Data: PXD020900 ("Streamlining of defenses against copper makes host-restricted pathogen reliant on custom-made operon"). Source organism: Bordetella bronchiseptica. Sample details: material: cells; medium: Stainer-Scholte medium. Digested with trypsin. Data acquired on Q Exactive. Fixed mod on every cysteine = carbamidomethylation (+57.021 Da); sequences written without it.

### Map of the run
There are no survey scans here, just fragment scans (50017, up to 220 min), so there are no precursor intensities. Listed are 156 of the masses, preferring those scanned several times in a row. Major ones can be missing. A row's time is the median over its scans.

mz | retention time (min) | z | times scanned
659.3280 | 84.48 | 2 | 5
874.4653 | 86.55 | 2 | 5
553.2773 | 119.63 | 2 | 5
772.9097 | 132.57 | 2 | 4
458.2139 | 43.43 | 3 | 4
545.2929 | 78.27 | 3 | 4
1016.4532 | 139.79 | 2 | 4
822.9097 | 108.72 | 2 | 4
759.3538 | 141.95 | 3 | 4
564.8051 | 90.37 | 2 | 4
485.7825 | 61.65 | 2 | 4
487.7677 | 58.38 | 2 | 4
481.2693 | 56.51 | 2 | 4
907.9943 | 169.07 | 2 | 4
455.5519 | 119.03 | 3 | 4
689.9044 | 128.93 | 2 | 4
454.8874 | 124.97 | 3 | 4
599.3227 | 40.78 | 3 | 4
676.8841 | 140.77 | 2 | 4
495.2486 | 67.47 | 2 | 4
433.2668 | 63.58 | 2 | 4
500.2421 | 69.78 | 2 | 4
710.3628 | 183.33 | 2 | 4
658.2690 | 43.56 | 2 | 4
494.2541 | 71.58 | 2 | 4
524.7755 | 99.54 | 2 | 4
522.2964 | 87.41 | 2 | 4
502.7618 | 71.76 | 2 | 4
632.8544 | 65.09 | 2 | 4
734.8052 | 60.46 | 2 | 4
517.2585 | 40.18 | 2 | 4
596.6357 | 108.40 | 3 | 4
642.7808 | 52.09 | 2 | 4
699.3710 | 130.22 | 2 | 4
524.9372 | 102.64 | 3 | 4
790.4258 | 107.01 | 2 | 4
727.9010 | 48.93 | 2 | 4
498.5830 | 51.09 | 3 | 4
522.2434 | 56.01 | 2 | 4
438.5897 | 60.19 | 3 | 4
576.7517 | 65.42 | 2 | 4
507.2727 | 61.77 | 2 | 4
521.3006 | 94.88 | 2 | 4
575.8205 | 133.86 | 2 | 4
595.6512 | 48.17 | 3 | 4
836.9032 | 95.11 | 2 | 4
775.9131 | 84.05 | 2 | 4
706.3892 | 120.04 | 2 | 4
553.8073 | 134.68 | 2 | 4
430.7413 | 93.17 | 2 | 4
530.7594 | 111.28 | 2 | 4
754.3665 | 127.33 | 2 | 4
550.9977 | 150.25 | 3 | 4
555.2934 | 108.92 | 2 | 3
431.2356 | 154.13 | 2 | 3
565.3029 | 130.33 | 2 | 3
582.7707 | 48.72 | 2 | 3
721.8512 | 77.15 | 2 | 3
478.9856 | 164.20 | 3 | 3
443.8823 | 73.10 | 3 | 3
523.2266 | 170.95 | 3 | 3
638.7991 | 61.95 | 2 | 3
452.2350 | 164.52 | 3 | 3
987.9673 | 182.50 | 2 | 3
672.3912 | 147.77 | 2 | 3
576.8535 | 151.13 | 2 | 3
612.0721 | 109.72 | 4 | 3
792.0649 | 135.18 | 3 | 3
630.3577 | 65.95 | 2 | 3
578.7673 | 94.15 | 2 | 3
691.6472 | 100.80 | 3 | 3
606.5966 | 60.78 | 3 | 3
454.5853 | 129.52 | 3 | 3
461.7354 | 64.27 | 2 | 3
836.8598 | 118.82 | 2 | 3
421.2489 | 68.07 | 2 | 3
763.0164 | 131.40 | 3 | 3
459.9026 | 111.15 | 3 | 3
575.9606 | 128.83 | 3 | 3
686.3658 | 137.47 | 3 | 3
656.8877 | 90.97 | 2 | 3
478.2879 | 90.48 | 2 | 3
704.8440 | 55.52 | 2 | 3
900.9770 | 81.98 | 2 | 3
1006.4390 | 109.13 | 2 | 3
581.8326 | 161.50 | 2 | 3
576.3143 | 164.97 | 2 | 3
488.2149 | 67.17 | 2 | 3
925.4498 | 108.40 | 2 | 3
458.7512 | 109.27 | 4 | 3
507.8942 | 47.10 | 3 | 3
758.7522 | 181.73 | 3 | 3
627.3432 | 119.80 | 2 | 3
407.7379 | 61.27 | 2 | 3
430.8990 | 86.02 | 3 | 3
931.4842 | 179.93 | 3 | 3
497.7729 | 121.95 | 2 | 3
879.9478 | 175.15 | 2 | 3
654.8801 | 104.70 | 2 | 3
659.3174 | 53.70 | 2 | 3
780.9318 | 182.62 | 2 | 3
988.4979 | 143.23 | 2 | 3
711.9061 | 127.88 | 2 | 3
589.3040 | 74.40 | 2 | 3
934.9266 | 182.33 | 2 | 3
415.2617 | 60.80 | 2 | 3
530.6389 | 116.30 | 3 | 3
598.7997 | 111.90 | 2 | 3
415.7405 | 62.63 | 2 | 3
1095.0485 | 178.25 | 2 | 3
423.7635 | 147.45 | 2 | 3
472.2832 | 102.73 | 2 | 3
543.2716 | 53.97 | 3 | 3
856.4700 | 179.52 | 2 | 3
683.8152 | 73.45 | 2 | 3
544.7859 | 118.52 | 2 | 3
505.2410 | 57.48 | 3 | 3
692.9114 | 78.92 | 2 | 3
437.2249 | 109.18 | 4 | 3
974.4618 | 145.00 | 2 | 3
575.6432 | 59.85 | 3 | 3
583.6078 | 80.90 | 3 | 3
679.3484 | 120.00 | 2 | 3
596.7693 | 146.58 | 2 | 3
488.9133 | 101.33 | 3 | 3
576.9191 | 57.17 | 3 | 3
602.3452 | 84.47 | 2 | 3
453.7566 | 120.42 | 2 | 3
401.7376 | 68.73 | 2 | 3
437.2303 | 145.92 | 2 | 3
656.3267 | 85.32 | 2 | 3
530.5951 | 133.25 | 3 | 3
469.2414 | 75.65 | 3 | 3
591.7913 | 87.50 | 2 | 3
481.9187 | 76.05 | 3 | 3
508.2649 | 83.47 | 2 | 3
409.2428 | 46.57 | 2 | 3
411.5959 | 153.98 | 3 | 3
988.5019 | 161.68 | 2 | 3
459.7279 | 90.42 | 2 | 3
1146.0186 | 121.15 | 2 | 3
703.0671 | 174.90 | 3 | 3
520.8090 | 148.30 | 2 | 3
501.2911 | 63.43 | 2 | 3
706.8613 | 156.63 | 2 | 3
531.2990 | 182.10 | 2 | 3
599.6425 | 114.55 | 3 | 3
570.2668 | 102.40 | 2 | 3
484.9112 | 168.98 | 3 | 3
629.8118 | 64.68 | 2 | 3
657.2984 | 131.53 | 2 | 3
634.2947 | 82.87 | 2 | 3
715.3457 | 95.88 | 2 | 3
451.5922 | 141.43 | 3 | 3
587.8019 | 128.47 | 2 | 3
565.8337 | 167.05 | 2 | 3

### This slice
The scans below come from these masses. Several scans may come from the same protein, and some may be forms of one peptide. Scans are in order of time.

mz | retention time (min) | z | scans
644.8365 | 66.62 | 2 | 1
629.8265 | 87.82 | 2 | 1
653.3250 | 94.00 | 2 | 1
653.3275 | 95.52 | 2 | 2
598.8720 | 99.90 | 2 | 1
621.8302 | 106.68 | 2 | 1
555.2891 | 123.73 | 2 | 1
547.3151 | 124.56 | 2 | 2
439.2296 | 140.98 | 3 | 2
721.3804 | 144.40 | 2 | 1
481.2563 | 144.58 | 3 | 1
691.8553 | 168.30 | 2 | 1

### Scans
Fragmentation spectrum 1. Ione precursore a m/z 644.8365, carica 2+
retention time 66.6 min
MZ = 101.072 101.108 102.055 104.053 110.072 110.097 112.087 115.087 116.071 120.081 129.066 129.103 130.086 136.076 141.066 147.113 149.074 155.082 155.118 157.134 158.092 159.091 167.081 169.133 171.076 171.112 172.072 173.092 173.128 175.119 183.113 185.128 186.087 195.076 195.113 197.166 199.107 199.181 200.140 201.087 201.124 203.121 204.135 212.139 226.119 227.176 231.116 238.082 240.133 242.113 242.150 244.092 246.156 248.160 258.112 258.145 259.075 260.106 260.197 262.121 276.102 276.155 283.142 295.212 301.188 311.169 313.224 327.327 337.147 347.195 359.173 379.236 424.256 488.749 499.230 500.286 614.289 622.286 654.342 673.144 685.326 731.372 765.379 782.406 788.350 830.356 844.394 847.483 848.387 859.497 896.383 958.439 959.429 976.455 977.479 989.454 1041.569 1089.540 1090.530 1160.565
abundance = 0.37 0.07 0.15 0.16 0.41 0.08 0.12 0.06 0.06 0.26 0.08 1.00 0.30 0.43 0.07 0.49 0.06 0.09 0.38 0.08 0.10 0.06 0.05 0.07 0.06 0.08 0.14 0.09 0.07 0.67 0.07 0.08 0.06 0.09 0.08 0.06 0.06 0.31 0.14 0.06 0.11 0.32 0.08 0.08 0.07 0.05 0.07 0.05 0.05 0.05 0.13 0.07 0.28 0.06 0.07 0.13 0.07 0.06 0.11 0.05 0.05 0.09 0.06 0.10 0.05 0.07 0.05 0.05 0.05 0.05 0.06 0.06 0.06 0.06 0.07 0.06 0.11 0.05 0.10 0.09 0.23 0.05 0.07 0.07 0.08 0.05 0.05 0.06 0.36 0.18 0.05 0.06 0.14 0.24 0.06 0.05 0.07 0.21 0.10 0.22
Peak assignments: none
Assignment: no reliable match

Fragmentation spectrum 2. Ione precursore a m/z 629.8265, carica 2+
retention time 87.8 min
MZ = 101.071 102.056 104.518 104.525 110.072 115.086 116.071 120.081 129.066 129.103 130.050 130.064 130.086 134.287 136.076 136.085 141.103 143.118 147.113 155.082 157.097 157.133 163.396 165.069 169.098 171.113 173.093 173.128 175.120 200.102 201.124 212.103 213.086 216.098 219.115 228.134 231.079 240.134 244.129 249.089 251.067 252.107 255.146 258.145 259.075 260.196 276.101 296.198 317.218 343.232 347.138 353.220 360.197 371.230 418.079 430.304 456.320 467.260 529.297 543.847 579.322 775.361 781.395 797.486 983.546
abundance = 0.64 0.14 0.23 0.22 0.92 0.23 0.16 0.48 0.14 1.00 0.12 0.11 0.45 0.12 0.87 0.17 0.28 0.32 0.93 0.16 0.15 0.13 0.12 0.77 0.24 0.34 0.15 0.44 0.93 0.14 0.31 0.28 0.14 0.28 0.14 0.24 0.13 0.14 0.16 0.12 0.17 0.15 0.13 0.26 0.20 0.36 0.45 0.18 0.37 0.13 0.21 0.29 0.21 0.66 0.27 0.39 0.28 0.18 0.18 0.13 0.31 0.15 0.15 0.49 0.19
Peak assignments:
* 101.07 = imm. Q
* 129.10 = y1-H2O
* 130.09 = y1-NH3
* 147.11 = y1
* 212.10 = b2-CH4SO
* 259.08 = b2-NH3
* 260.20 = y2
* 276.10 = b2
* 347.14 = b3
* 797.49 = y8
* 983.55 = y10
Assignment: M[+15.9949]QADPAVQAALK
Match confidence: fairly high
Other candidates: none close
Protein: Glutathione S-transferase (gst, A0ABR4RJA4)

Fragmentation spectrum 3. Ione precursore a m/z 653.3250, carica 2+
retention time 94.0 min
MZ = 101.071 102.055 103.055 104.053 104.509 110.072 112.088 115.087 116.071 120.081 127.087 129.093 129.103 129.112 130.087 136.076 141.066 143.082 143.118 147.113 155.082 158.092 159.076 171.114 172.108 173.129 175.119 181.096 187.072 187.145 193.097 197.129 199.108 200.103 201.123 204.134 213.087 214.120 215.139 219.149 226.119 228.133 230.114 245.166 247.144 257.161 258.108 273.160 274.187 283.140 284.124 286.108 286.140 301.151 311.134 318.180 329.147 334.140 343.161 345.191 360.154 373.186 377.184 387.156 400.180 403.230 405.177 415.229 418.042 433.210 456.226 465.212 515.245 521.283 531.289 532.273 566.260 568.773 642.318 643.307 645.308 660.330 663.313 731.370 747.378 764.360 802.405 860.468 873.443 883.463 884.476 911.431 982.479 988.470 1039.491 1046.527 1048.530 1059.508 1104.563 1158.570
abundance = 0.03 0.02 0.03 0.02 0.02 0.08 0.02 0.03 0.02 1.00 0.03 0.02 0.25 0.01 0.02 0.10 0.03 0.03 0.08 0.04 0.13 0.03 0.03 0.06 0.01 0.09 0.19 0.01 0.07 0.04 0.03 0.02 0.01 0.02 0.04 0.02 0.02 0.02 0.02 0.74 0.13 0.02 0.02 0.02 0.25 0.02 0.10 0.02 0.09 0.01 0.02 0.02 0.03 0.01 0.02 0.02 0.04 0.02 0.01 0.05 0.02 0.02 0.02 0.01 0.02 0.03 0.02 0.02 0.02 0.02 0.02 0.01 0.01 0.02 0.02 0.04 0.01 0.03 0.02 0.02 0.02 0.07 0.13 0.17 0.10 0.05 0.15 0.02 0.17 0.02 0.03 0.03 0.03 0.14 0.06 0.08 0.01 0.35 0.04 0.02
Peak assignments:
* 101.07 = imm. Q
* 102.06 = imm. E
* 112.09 = imm. R-NH3
* 115.09 = int. AA-CO
* 120.08 = imm. F
* 129.11 = imm. R
* 143.08 = int. AA
* 143.12 = int. VA-CO
* 158.09 = y1-NH3
* 159.08 = int. AD-CO
* 171.11 = int. VA
* 172.11 = int. AQ-CO
* 175.12 = y1
* 187.07 = int. AD
* 200.10 = int. AQ
* 214.12 = int. AAA
* 219.15 = a2
* 230.11 = int. QE-CO
* 247.14 = b2
* 257.16 = y2-NH3
* 258.11 = int. QE
* 274.19 = y2
* 286.14 = int. VAD
* 311.13 = int. AQE-H2O
* 318.18 = b3
* 329.15 = int. AQE
* 400.18 = int. AAQE
* 403.23 = y3
* 433.21 = b4
* 515.25 = y4-NH3
* 532.27 = y4
* 642.32 = y5-H2O
* 643.31 = y5-NH3
* 660.33 = y5
* 731.37 = y6
* 802.41 = y7
* 873.44 = y8
* 988.47 = y9
* 1059.51 = y10
* 1158.57 = y11
Assignment: FVADAAAQEEVR
Match confidence: high
Other candidates: none close
Protein: Glutathione S-transferase (gst, A0ABR4RJA4)

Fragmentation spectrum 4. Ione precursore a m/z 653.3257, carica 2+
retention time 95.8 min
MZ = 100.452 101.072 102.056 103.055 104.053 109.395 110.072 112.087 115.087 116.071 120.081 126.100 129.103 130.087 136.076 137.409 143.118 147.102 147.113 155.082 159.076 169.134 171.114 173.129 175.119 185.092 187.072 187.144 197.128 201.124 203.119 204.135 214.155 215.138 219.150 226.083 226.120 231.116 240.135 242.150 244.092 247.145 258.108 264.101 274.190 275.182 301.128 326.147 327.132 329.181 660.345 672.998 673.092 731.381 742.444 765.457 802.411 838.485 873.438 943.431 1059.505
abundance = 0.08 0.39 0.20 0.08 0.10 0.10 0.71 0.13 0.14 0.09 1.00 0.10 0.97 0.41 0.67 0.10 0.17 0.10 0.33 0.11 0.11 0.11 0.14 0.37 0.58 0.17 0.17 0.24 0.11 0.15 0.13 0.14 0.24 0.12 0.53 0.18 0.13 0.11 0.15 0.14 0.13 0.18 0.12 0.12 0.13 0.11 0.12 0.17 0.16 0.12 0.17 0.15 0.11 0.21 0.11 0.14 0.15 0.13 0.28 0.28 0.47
Same precursor as scan 3, but 2 min later. Recurring here: that scan's b2, y1, y2, y6, y7, y8 and y10.
Peak assignments:
* 101.07 = imm. Q
* 102.06 = imm. E
* 112.09 = imm. R-NH3
* 120.08 = imm. F
* 175.12 = y1
* 219.15 = a2
* 247.15 = b2
* 258.11 = int. ADA
* 274.19 = y2
* 731.38 = y6
* 802.41 = y7
* 873.44 = y8
* 1059.51 = y10
Assignment: FVADAAAQEEVR
Match confidence: high
Other candidates: none close
Protein: Glutathione S-transferase (gst, A0ABR4RJA4)

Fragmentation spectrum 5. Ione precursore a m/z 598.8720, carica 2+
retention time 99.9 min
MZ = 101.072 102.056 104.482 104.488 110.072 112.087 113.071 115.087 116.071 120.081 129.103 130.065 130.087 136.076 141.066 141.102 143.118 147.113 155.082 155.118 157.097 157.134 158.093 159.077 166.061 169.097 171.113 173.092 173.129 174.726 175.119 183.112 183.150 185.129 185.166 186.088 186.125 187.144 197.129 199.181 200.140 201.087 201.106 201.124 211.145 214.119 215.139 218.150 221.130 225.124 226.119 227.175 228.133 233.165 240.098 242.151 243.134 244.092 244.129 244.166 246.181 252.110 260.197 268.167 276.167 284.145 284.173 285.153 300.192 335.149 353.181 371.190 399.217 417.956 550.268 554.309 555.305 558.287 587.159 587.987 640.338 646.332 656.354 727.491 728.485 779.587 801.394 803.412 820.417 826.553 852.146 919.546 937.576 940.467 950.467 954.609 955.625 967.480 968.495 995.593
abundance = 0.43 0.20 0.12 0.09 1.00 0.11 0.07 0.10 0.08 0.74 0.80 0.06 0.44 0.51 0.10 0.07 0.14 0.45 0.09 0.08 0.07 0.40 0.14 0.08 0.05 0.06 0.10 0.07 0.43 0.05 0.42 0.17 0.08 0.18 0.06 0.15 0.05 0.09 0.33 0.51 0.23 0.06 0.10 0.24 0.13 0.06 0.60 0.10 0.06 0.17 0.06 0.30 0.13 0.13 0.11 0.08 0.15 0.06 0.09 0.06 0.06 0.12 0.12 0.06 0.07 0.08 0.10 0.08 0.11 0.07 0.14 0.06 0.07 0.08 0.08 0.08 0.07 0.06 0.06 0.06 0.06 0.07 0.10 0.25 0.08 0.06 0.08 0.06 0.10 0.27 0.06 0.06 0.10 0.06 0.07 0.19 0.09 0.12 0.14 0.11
Peak assignments:
* 101.07 = imm. Q
* 102.06 = a1
* 112.09 = imm. R-NH3
* 129.10 = y1-H2O
* 130.09 = y1-NH3
* 147.11 = y1
* 215.14 = a2
* 225.12 = b2-H2O
* 243.13 = b2
* 260.20 = y2
* 353.18 = b3-H2O
* 371.19 = b3
* 727.49 = y6
* 826.55 = y7
* 919.55 = b8-H2O
* 937.58 = y8-NH3
* 954.61 = y8
Assignment: ELQVTRPLLK
Match confidence: high
Other candidates: none close
Protein: Membrane fusion protein (MFP) family protein (L490_0943, A0ABR4RHE2)

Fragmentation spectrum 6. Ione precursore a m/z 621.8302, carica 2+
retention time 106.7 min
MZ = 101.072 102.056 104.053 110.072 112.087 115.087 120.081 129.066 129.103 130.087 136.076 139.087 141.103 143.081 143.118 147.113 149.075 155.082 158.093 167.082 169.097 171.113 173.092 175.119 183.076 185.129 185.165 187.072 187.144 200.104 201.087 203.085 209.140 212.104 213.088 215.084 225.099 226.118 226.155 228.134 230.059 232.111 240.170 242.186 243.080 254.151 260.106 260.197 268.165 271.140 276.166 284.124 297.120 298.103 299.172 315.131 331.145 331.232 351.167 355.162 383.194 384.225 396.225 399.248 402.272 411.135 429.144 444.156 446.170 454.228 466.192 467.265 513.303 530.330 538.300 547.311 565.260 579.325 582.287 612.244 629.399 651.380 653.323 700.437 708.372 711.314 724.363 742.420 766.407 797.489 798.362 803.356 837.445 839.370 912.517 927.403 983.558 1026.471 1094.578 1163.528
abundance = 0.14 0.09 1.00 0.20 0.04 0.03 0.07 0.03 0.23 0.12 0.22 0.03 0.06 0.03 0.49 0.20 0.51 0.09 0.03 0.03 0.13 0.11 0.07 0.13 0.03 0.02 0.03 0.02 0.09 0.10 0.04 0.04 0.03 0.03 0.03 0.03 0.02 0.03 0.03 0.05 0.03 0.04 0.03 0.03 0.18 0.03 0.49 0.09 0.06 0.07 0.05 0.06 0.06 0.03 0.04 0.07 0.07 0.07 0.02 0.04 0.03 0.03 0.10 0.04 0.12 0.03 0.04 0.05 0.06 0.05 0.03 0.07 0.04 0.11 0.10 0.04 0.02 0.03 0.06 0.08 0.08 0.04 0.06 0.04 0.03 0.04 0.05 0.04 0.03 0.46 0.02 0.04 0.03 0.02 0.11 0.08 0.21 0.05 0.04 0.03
Against scan 2, the neutral mass is about 15.99 Da lighter. Recurring here: scan 2's y1, y2, y8 and y10. Shifted by that mass: scan 2's b2 to 260.11, b3 to 331.15.
Peak assignments:
* 101.07 = imm. Q
* 104.05 = imm. M
* 115.09 = int. AA-CO
* 129.10 = y1-H2O
* 130.09 = y1-NH3
* 141.10 = int. PA-CO
* 143.08 = int. AA
* 143.12 = int. AV-CO
* 147.11 = y1
* 169.10 = int. PA
* 171.11 = int. AV
* 185.13 = int. AL
* 187.07 = int. AD
* 200.10 = int. QA
* 213.09 = int. DP
* 228.13 = int. VQ
* 232.11 = a2
* 242.19 = y2-H2O
* 243.08 = b2-NH3
* 260.11 = b2
* 260.20 = y2
* 268.17 = int. PAV
* 271.14 = int. QAA
* 284.12 = int. ADP
* 299.17 = int. AVQ
* 315.13 = int. QAD
* 331.15 = b3
* 331.23 = y3
* 355.16 = int. ADPA
* 383.19 = int. DPAV
* 384.23 = int. QAAL
* 396.23 = int. PAVQ
* 399.25 = y8^2
* 402.27 = y4
* 429.14 = b4-NH3
* 446.17 = b4
* 467.27 = int. PAVQA
* 513.30 = y5-NH3
* 530.33 = y5
* 538.30 = int. PAVQAA
* 629.40 = y6
* 700.44 = y7
* 797.49 = y8
* 912.52 = y9
* 983.56 = y10
* 1094.58 = y11-NH3
Assignment: MQADPAVQAALK
Match confidence: high
Other candidates: none close
Protein: Glutathione S-transferase (gst, A0ABR4RJA4)

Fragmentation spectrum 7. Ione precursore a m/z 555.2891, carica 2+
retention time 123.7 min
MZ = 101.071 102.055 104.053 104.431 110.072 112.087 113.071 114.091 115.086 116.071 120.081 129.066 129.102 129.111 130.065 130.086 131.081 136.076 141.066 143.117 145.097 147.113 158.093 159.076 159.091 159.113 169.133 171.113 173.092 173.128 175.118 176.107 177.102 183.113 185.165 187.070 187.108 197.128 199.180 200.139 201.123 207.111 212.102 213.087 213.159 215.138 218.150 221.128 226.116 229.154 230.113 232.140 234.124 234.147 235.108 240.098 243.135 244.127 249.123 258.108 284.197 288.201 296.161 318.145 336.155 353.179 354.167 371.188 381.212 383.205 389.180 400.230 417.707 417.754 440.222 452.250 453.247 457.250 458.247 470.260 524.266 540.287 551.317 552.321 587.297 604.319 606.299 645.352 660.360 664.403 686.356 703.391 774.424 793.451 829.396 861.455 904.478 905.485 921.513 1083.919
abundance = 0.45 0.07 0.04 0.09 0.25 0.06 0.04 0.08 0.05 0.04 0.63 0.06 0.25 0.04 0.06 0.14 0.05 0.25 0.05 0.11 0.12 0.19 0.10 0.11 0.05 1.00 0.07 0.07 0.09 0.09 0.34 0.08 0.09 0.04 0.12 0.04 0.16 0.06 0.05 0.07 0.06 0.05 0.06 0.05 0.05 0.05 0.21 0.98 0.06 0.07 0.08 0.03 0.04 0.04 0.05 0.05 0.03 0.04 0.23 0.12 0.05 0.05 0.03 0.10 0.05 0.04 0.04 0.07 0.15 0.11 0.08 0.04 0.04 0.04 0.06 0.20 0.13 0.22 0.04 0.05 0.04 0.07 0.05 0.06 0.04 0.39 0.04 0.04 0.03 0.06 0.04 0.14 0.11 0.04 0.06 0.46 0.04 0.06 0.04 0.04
Peak assignments:
* 101.07 = imm. Q
* 112.09 = imm. R-NH3
* 120.08 = imm. F
* 158.09 = y1-NH3
* 175.12 = y1
* 221.13 = a2
* 249.12 = b2
* 318.15 = b3-H2O
* 336.16 = b3
* 383.21 = y3-NH3
* 389.18 = b4-H2O
* 400.23 = y3
* 440.22 = y4-NH3
* 457.25 = y4
* 587.30 = y5-NH3
* 604.32 = y5
* 686.36 = y6-NH3
* 703.39 = y6
* 774.42 = y7
* 861.46 = y8
Assignment: TFSAVFGPQR
Match confidence: high
Other candidates: none close
Protein: Glutathione S-transferase (gst, A0ABR4RJA4)
Further peaks fit a co-eluting peptide: SVQELVAYAK, 2+, precursor 554.31. Ions: y1 147.11, b2 187.11, y2 218.15, y3 381.21, y4 452.25, y5 551.32, y6 664.40

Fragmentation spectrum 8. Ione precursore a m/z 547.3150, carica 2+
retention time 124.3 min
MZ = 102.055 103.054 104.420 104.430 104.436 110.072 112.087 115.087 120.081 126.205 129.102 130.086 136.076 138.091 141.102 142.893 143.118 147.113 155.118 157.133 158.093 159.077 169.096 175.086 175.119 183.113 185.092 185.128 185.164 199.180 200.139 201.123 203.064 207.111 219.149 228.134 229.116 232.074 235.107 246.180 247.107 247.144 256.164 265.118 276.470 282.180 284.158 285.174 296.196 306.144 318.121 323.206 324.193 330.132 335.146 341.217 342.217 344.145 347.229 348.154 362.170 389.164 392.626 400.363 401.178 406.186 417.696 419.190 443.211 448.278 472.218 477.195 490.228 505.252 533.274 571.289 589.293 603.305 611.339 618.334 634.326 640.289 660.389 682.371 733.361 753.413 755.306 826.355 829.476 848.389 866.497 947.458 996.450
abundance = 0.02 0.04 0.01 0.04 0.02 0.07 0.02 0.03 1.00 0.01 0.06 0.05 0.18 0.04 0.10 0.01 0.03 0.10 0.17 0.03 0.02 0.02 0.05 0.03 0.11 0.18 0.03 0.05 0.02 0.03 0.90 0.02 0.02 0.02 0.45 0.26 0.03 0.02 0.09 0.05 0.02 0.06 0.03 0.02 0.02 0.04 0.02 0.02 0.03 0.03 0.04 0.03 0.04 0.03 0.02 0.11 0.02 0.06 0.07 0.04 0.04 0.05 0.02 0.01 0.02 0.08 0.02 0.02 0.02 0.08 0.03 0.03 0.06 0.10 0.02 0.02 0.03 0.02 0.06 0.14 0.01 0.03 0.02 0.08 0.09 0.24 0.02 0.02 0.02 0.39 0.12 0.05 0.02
Peak assignments:
* 129.10 = y1-H2O
* 130.09 = y1-NH3
* 136.08 = imm. Y
* 147.11 = y1
* 200.14 = a2
* 228.13 = b2
* 246.18 = y2
* 256.16 = int. IAA
* 306.14 = int. AAY
* 323.21 = b3-H2O
* 324.19 = b3-NH3
* 341.22 = b3
* 347.23 = y3
* 448.28 = y4
* 611.34 = y5
* 682.37 = y6
* 753.41 = y7
* 866.50 = y8
Assignment: NLIAAYTTVK
Match confidence: high
Other candidates: none close
Protein: N-acetyltransferase YedL (L490_0938, A0ABR4RGM1)
Further peaks fit a co-eluting peptide: FVDDLVACR, 2+, precursor 547.77. Ions: y1 175.12, b2 247.14, y2 335.15, b3 362.17, y3 406.19, b4 477.20, y4 505.25, y5 618.33, y6 733.36, y7 848.39, y8 947.46

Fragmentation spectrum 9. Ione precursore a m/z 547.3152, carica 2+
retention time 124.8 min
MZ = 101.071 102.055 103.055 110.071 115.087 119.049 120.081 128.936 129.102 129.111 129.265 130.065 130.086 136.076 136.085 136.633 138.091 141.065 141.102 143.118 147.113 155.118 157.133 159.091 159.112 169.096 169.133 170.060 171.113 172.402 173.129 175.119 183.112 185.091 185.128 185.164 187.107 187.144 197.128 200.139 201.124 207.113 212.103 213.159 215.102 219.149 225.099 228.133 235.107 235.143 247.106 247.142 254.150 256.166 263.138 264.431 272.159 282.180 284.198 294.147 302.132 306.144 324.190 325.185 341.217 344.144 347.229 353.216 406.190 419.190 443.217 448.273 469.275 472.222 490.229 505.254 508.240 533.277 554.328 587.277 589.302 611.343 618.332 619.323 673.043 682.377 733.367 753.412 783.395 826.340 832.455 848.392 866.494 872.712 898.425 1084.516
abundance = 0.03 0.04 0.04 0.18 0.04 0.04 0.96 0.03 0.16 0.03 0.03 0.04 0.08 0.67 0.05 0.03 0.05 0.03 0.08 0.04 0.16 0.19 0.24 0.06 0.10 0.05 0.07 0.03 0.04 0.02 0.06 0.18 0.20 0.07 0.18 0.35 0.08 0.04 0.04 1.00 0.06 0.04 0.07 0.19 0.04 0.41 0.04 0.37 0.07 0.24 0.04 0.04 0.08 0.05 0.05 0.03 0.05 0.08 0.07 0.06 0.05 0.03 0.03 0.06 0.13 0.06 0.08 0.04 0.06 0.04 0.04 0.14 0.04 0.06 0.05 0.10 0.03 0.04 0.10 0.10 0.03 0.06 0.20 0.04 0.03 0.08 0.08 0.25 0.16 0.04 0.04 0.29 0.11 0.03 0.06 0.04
The same precursor as scan 8. The peaks in common include that scan's b3, y1, y3, y4, y5, y6, y7 and y8.
Peak assignments:
* 129.10 = y1-H2O
* 130.09 = y1-NH3
* 136.08 = imm. Y
* 147.11 = y1
* 200.14 = a2
* 228.13 = b2
* 256.17 = int. IAA
* 306.14 = int. AAY
* 324.19 = b3-NH3
* 341.22 = b3
* 347.23 = y3
* 448.27 = y4
* 611.34 = y5
* 682.38 = y6
* 753.41 = y7
* 866.49 = y8
Assignment: NLIAAYTTVK
Match confidence: high
Other candidates: none close
Protein: N-acetyltransferase YedL (L490_0938, A0ABR4RGM1)

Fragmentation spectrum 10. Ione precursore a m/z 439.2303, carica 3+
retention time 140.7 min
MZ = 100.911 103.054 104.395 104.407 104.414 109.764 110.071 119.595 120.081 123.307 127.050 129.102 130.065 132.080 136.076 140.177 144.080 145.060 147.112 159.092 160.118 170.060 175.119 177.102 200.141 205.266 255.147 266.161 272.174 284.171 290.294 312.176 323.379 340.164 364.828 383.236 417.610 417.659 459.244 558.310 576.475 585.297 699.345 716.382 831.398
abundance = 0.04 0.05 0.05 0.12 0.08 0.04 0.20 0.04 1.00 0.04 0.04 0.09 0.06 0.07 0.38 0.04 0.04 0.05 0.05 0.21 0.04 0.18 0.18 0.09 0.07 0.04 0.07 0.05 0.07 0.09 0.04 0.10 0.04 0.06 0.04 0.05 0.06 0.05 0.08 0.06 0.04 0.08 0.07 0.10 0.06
Peak assignments:
* 110.07 = imm. H
* 120.08 = imm. F
* 129.10 = y1-H2O
* 147.11 = y1
* 159.09 = imm. W
* 266.16 = y2-H2O
* 272.17 = a2
* 284.17 = y2
* 383.24 = y3
* 585.30 = y5
* 699.35 = y6
Assignment: WLGFINSDVHK
Match confidence: high
Other candidates: none close
Protein: Glutathione S-transferase (gst, A0ABR4RJA4)

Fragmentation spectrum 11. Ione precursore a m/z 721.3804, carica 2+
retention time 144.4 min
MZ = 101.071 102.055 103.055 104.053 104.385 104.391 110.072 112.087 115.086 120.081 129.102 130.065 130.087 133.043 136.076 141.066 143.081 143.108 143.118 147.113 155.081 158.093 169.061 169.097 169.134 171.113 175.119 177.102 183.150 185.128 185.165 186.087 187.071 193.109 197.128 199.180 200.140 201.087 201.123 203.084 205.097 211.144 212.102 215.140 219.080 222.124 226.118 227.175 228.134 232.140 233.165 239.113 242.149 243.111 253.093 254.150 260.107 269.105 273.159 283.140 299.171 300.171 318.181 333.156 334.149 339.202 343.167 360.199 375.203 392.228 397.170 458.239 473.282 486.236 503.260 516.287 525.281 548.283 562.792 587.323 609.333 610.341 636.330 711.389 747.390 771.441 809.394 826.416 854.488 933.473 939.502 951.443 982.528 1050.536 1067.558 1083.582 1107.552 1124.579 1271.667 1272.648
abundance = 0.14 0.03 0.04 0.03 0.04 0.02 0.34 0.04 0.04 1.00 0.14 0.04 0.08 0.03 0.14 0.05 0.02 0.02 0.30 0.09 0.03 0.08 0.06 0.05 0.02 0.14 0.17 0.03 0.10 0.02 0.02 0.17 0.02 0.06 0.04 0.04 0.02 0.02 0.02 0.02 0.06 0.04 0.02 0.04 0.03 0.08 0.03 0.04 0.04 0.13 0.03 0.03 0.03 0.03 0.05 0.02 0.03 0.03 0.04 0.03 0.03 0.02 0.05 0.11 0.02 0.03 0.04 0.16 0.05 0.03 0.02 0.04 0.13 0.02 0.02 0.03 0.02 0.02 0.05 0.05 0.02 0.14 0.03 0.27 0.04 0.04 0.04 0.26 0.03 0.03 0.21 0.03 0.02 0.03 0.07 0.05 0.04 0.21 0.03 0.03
Peak assignments:
* 101.07 = imm. Q
* 110.07 = imm. H
* 112.09 = imm. R-NH3
* 120.08 = imm. F
* 143.12 = a2
* 158.09 = y1-NH3
* 171.11 = b2
* 175.12 = y1
* 177.10 = int. FG-CO
* 186.09 = int. GQ
* 205.10 = int. FG
* 232.14 = y2
* 239.11 = int. TH
* 242.15 = int. QL
* 299.17 = int. GQL
* 300.17 = b3-H2O
* 318.18 = b3
* 333.16 = int. FGQ
* 360.20 = y3
* 375.20 = b4
* 473.28 = y4
* 486.24 = b5-NH3
* 503.26 = b5
* 525.28 = y9-H2O^2
* 562.79 = y10^2
* 610.34 = y5
* 636.33 = y11^2
* 711.39 = y6
* 809.39 = y7-NH3
* 826.42 = y7
* 939.50 = y8
* 1050.54 = y9-NH3
* 1067.56 = y9
* 1107.55 = y10-NH3
* 1124.58 = y10
Assignment: GLFGQLDTHLQGR
Match confidence: high
Other candidates: none close
Protein: Glutathione S-transferase (gst, A0ABR4RJA4)

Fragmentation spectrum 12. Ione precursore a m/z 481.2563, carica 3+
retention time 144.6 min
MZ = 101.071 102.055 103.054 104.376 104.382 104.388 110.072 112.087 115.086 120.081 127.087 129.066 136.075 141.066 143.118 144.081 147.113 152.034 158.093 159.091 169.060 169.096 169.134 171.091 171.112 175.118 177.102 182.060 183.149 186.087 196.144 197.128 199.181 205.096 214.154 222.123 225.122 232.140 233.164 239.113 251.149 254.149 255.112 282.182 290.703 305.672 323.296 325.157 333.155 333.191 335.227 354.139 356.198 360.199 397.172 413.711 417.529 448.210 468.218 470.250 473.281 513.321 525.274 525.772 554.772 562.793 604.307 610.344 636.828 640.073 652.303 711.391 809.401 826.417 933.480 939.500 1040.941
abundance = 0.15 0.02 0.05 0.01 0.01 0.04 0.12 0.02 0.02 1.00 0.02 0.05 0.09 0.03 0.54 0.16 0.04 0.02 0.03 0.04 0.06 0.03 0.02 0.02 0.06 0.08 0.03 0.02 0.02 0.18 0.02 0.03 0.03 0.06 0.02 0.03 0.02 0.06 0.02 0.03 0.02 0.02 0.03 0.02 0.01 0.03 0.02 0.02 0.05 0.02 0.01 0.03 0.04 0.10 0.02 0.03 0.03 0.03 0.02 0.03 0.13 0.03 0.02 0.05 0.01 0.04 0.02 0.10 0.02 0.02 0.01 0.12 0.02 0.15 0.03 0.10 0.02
The same neutral mass as scan 11, at another charge and at about the same time. Shared peaks include that scan's y2, y3, y4, y5, y6, y7, y8 and y10^2.
Peak assignments:
* 101.07 = imm. Q
* 110.07 = imm. H
* 112.09 = imm. R-NH3
* 120.08 = imm. F
* 143.12 = a2
* 158.09 = y1-NH3
* 171.11 = b2
* 175.12 = y1
* 177.10 = int. FG-CO
* 186.09 = int. GQ
* 205.10 = int. FG
* 232.14 = y2
* 239.11 = int. TH
* 251.15 = int. HL
* 305.67 = y5^2
* 333.16 = int. FGQ
* 354.14 = int. DTH
* 356.20 = y6^2
* 360.20 = y3
* 413.71 = y7^2
* 470.25 = y8^2
* 473.28 = y4
* 525.27 = y9-H2O^2
* 525.77 = y9-NH3^2
* 562.79 = y10^2
* 610.34 = y5
* 711.39 = y6
* 826.42 = y7
* 939.50 = y8
Assignment: GLFGQLDTHLQGR
Match confidence: high
Other candidates: none close
Protein: Glutathione S-transferase (gst, A0ABR4RJA4)

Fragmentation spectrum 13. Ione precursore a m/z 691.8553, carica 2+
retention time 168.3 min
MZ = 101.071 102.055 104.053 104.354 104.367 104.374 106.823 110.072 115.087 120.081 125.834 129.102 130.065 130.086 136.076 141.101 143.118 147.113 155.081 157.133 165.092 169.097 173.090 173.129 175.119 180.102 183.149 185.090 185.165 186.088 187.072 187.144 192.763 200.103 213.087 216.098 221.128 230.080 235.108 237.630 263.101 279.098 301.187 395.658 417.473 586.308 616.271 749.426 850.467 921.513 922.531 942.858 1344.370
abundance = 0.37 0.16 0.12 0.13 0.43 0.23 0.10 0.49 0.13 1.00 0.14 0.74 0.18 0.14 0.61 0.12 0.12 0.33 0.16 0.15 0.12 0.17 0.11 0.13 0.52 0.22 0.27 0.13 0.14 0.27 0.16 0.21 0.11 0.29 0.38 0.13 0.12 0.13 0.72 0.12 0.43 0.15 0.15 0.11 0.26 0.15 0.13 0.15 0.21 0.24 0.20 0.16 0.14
Peak assignments:
* 101.07 = imm. Q
* 120.08 = imm. F
* 136.08 = imm. Y
* 175.12 = y1
* 235.11 = a2
* 263.10 = b2
* 616.27 = b6-H2O
* 749.43 = y6
* 850.47 = y7
* 921.51 = y8
Assignment: DFAQATLAVYQR
Match confidence: medium
Other candidates: none close
Protein: Glycosyltransferase, group 1 family protein (L490_3249, A0ABR4RHT4), if the peptide is right

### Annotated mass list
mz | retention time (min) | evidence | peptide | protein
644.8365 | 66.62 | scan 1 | not assigned | -
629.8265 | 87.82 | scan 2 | M[+15.9949]QADPAVQAALK | gst
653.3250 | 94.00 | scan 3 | FVADAAAQEEVR | gst
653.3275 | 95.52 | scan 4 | FVADAAAQEEVR | gst
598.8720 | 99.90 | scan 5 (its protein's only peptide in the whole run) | ELQVTRPLLK | Membrane fusion protein (MFP) family protein (A0ABR4RHE2) (rests on one peptide)
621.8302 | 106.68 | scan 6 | MQADPAVQAALK | gst
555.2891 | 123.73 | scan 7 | TFSAVFGPQR | gst
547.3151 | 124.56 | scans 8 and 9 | NLIAAYTTVK | N-acetyltransferase YedL (A0ABR4RGM1)
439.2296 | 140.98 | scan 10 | WLGFINSDVHK | gst
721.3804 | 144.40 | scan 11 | GLFGQLDTHLQGR | gst
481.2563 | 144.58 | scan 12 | GLFGQLDTHLQGR | gst
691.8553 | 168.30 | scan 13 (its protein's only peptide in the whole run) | DFAQATLAVYQR (uncertain) | Glycosyltransferase, group 1 family protein (A0ABR4RHT4), if the peptide is right (rests on one peptide)

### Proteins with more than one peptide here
- Scans 2, 3, 4, 6, 7, 10, 11 and 12: 5 peptides of Glutathione S-transferase (gst, A0ABR4RJA4). These scans cover residues 93-125, 134-146 and 188-199 of its 204 residues.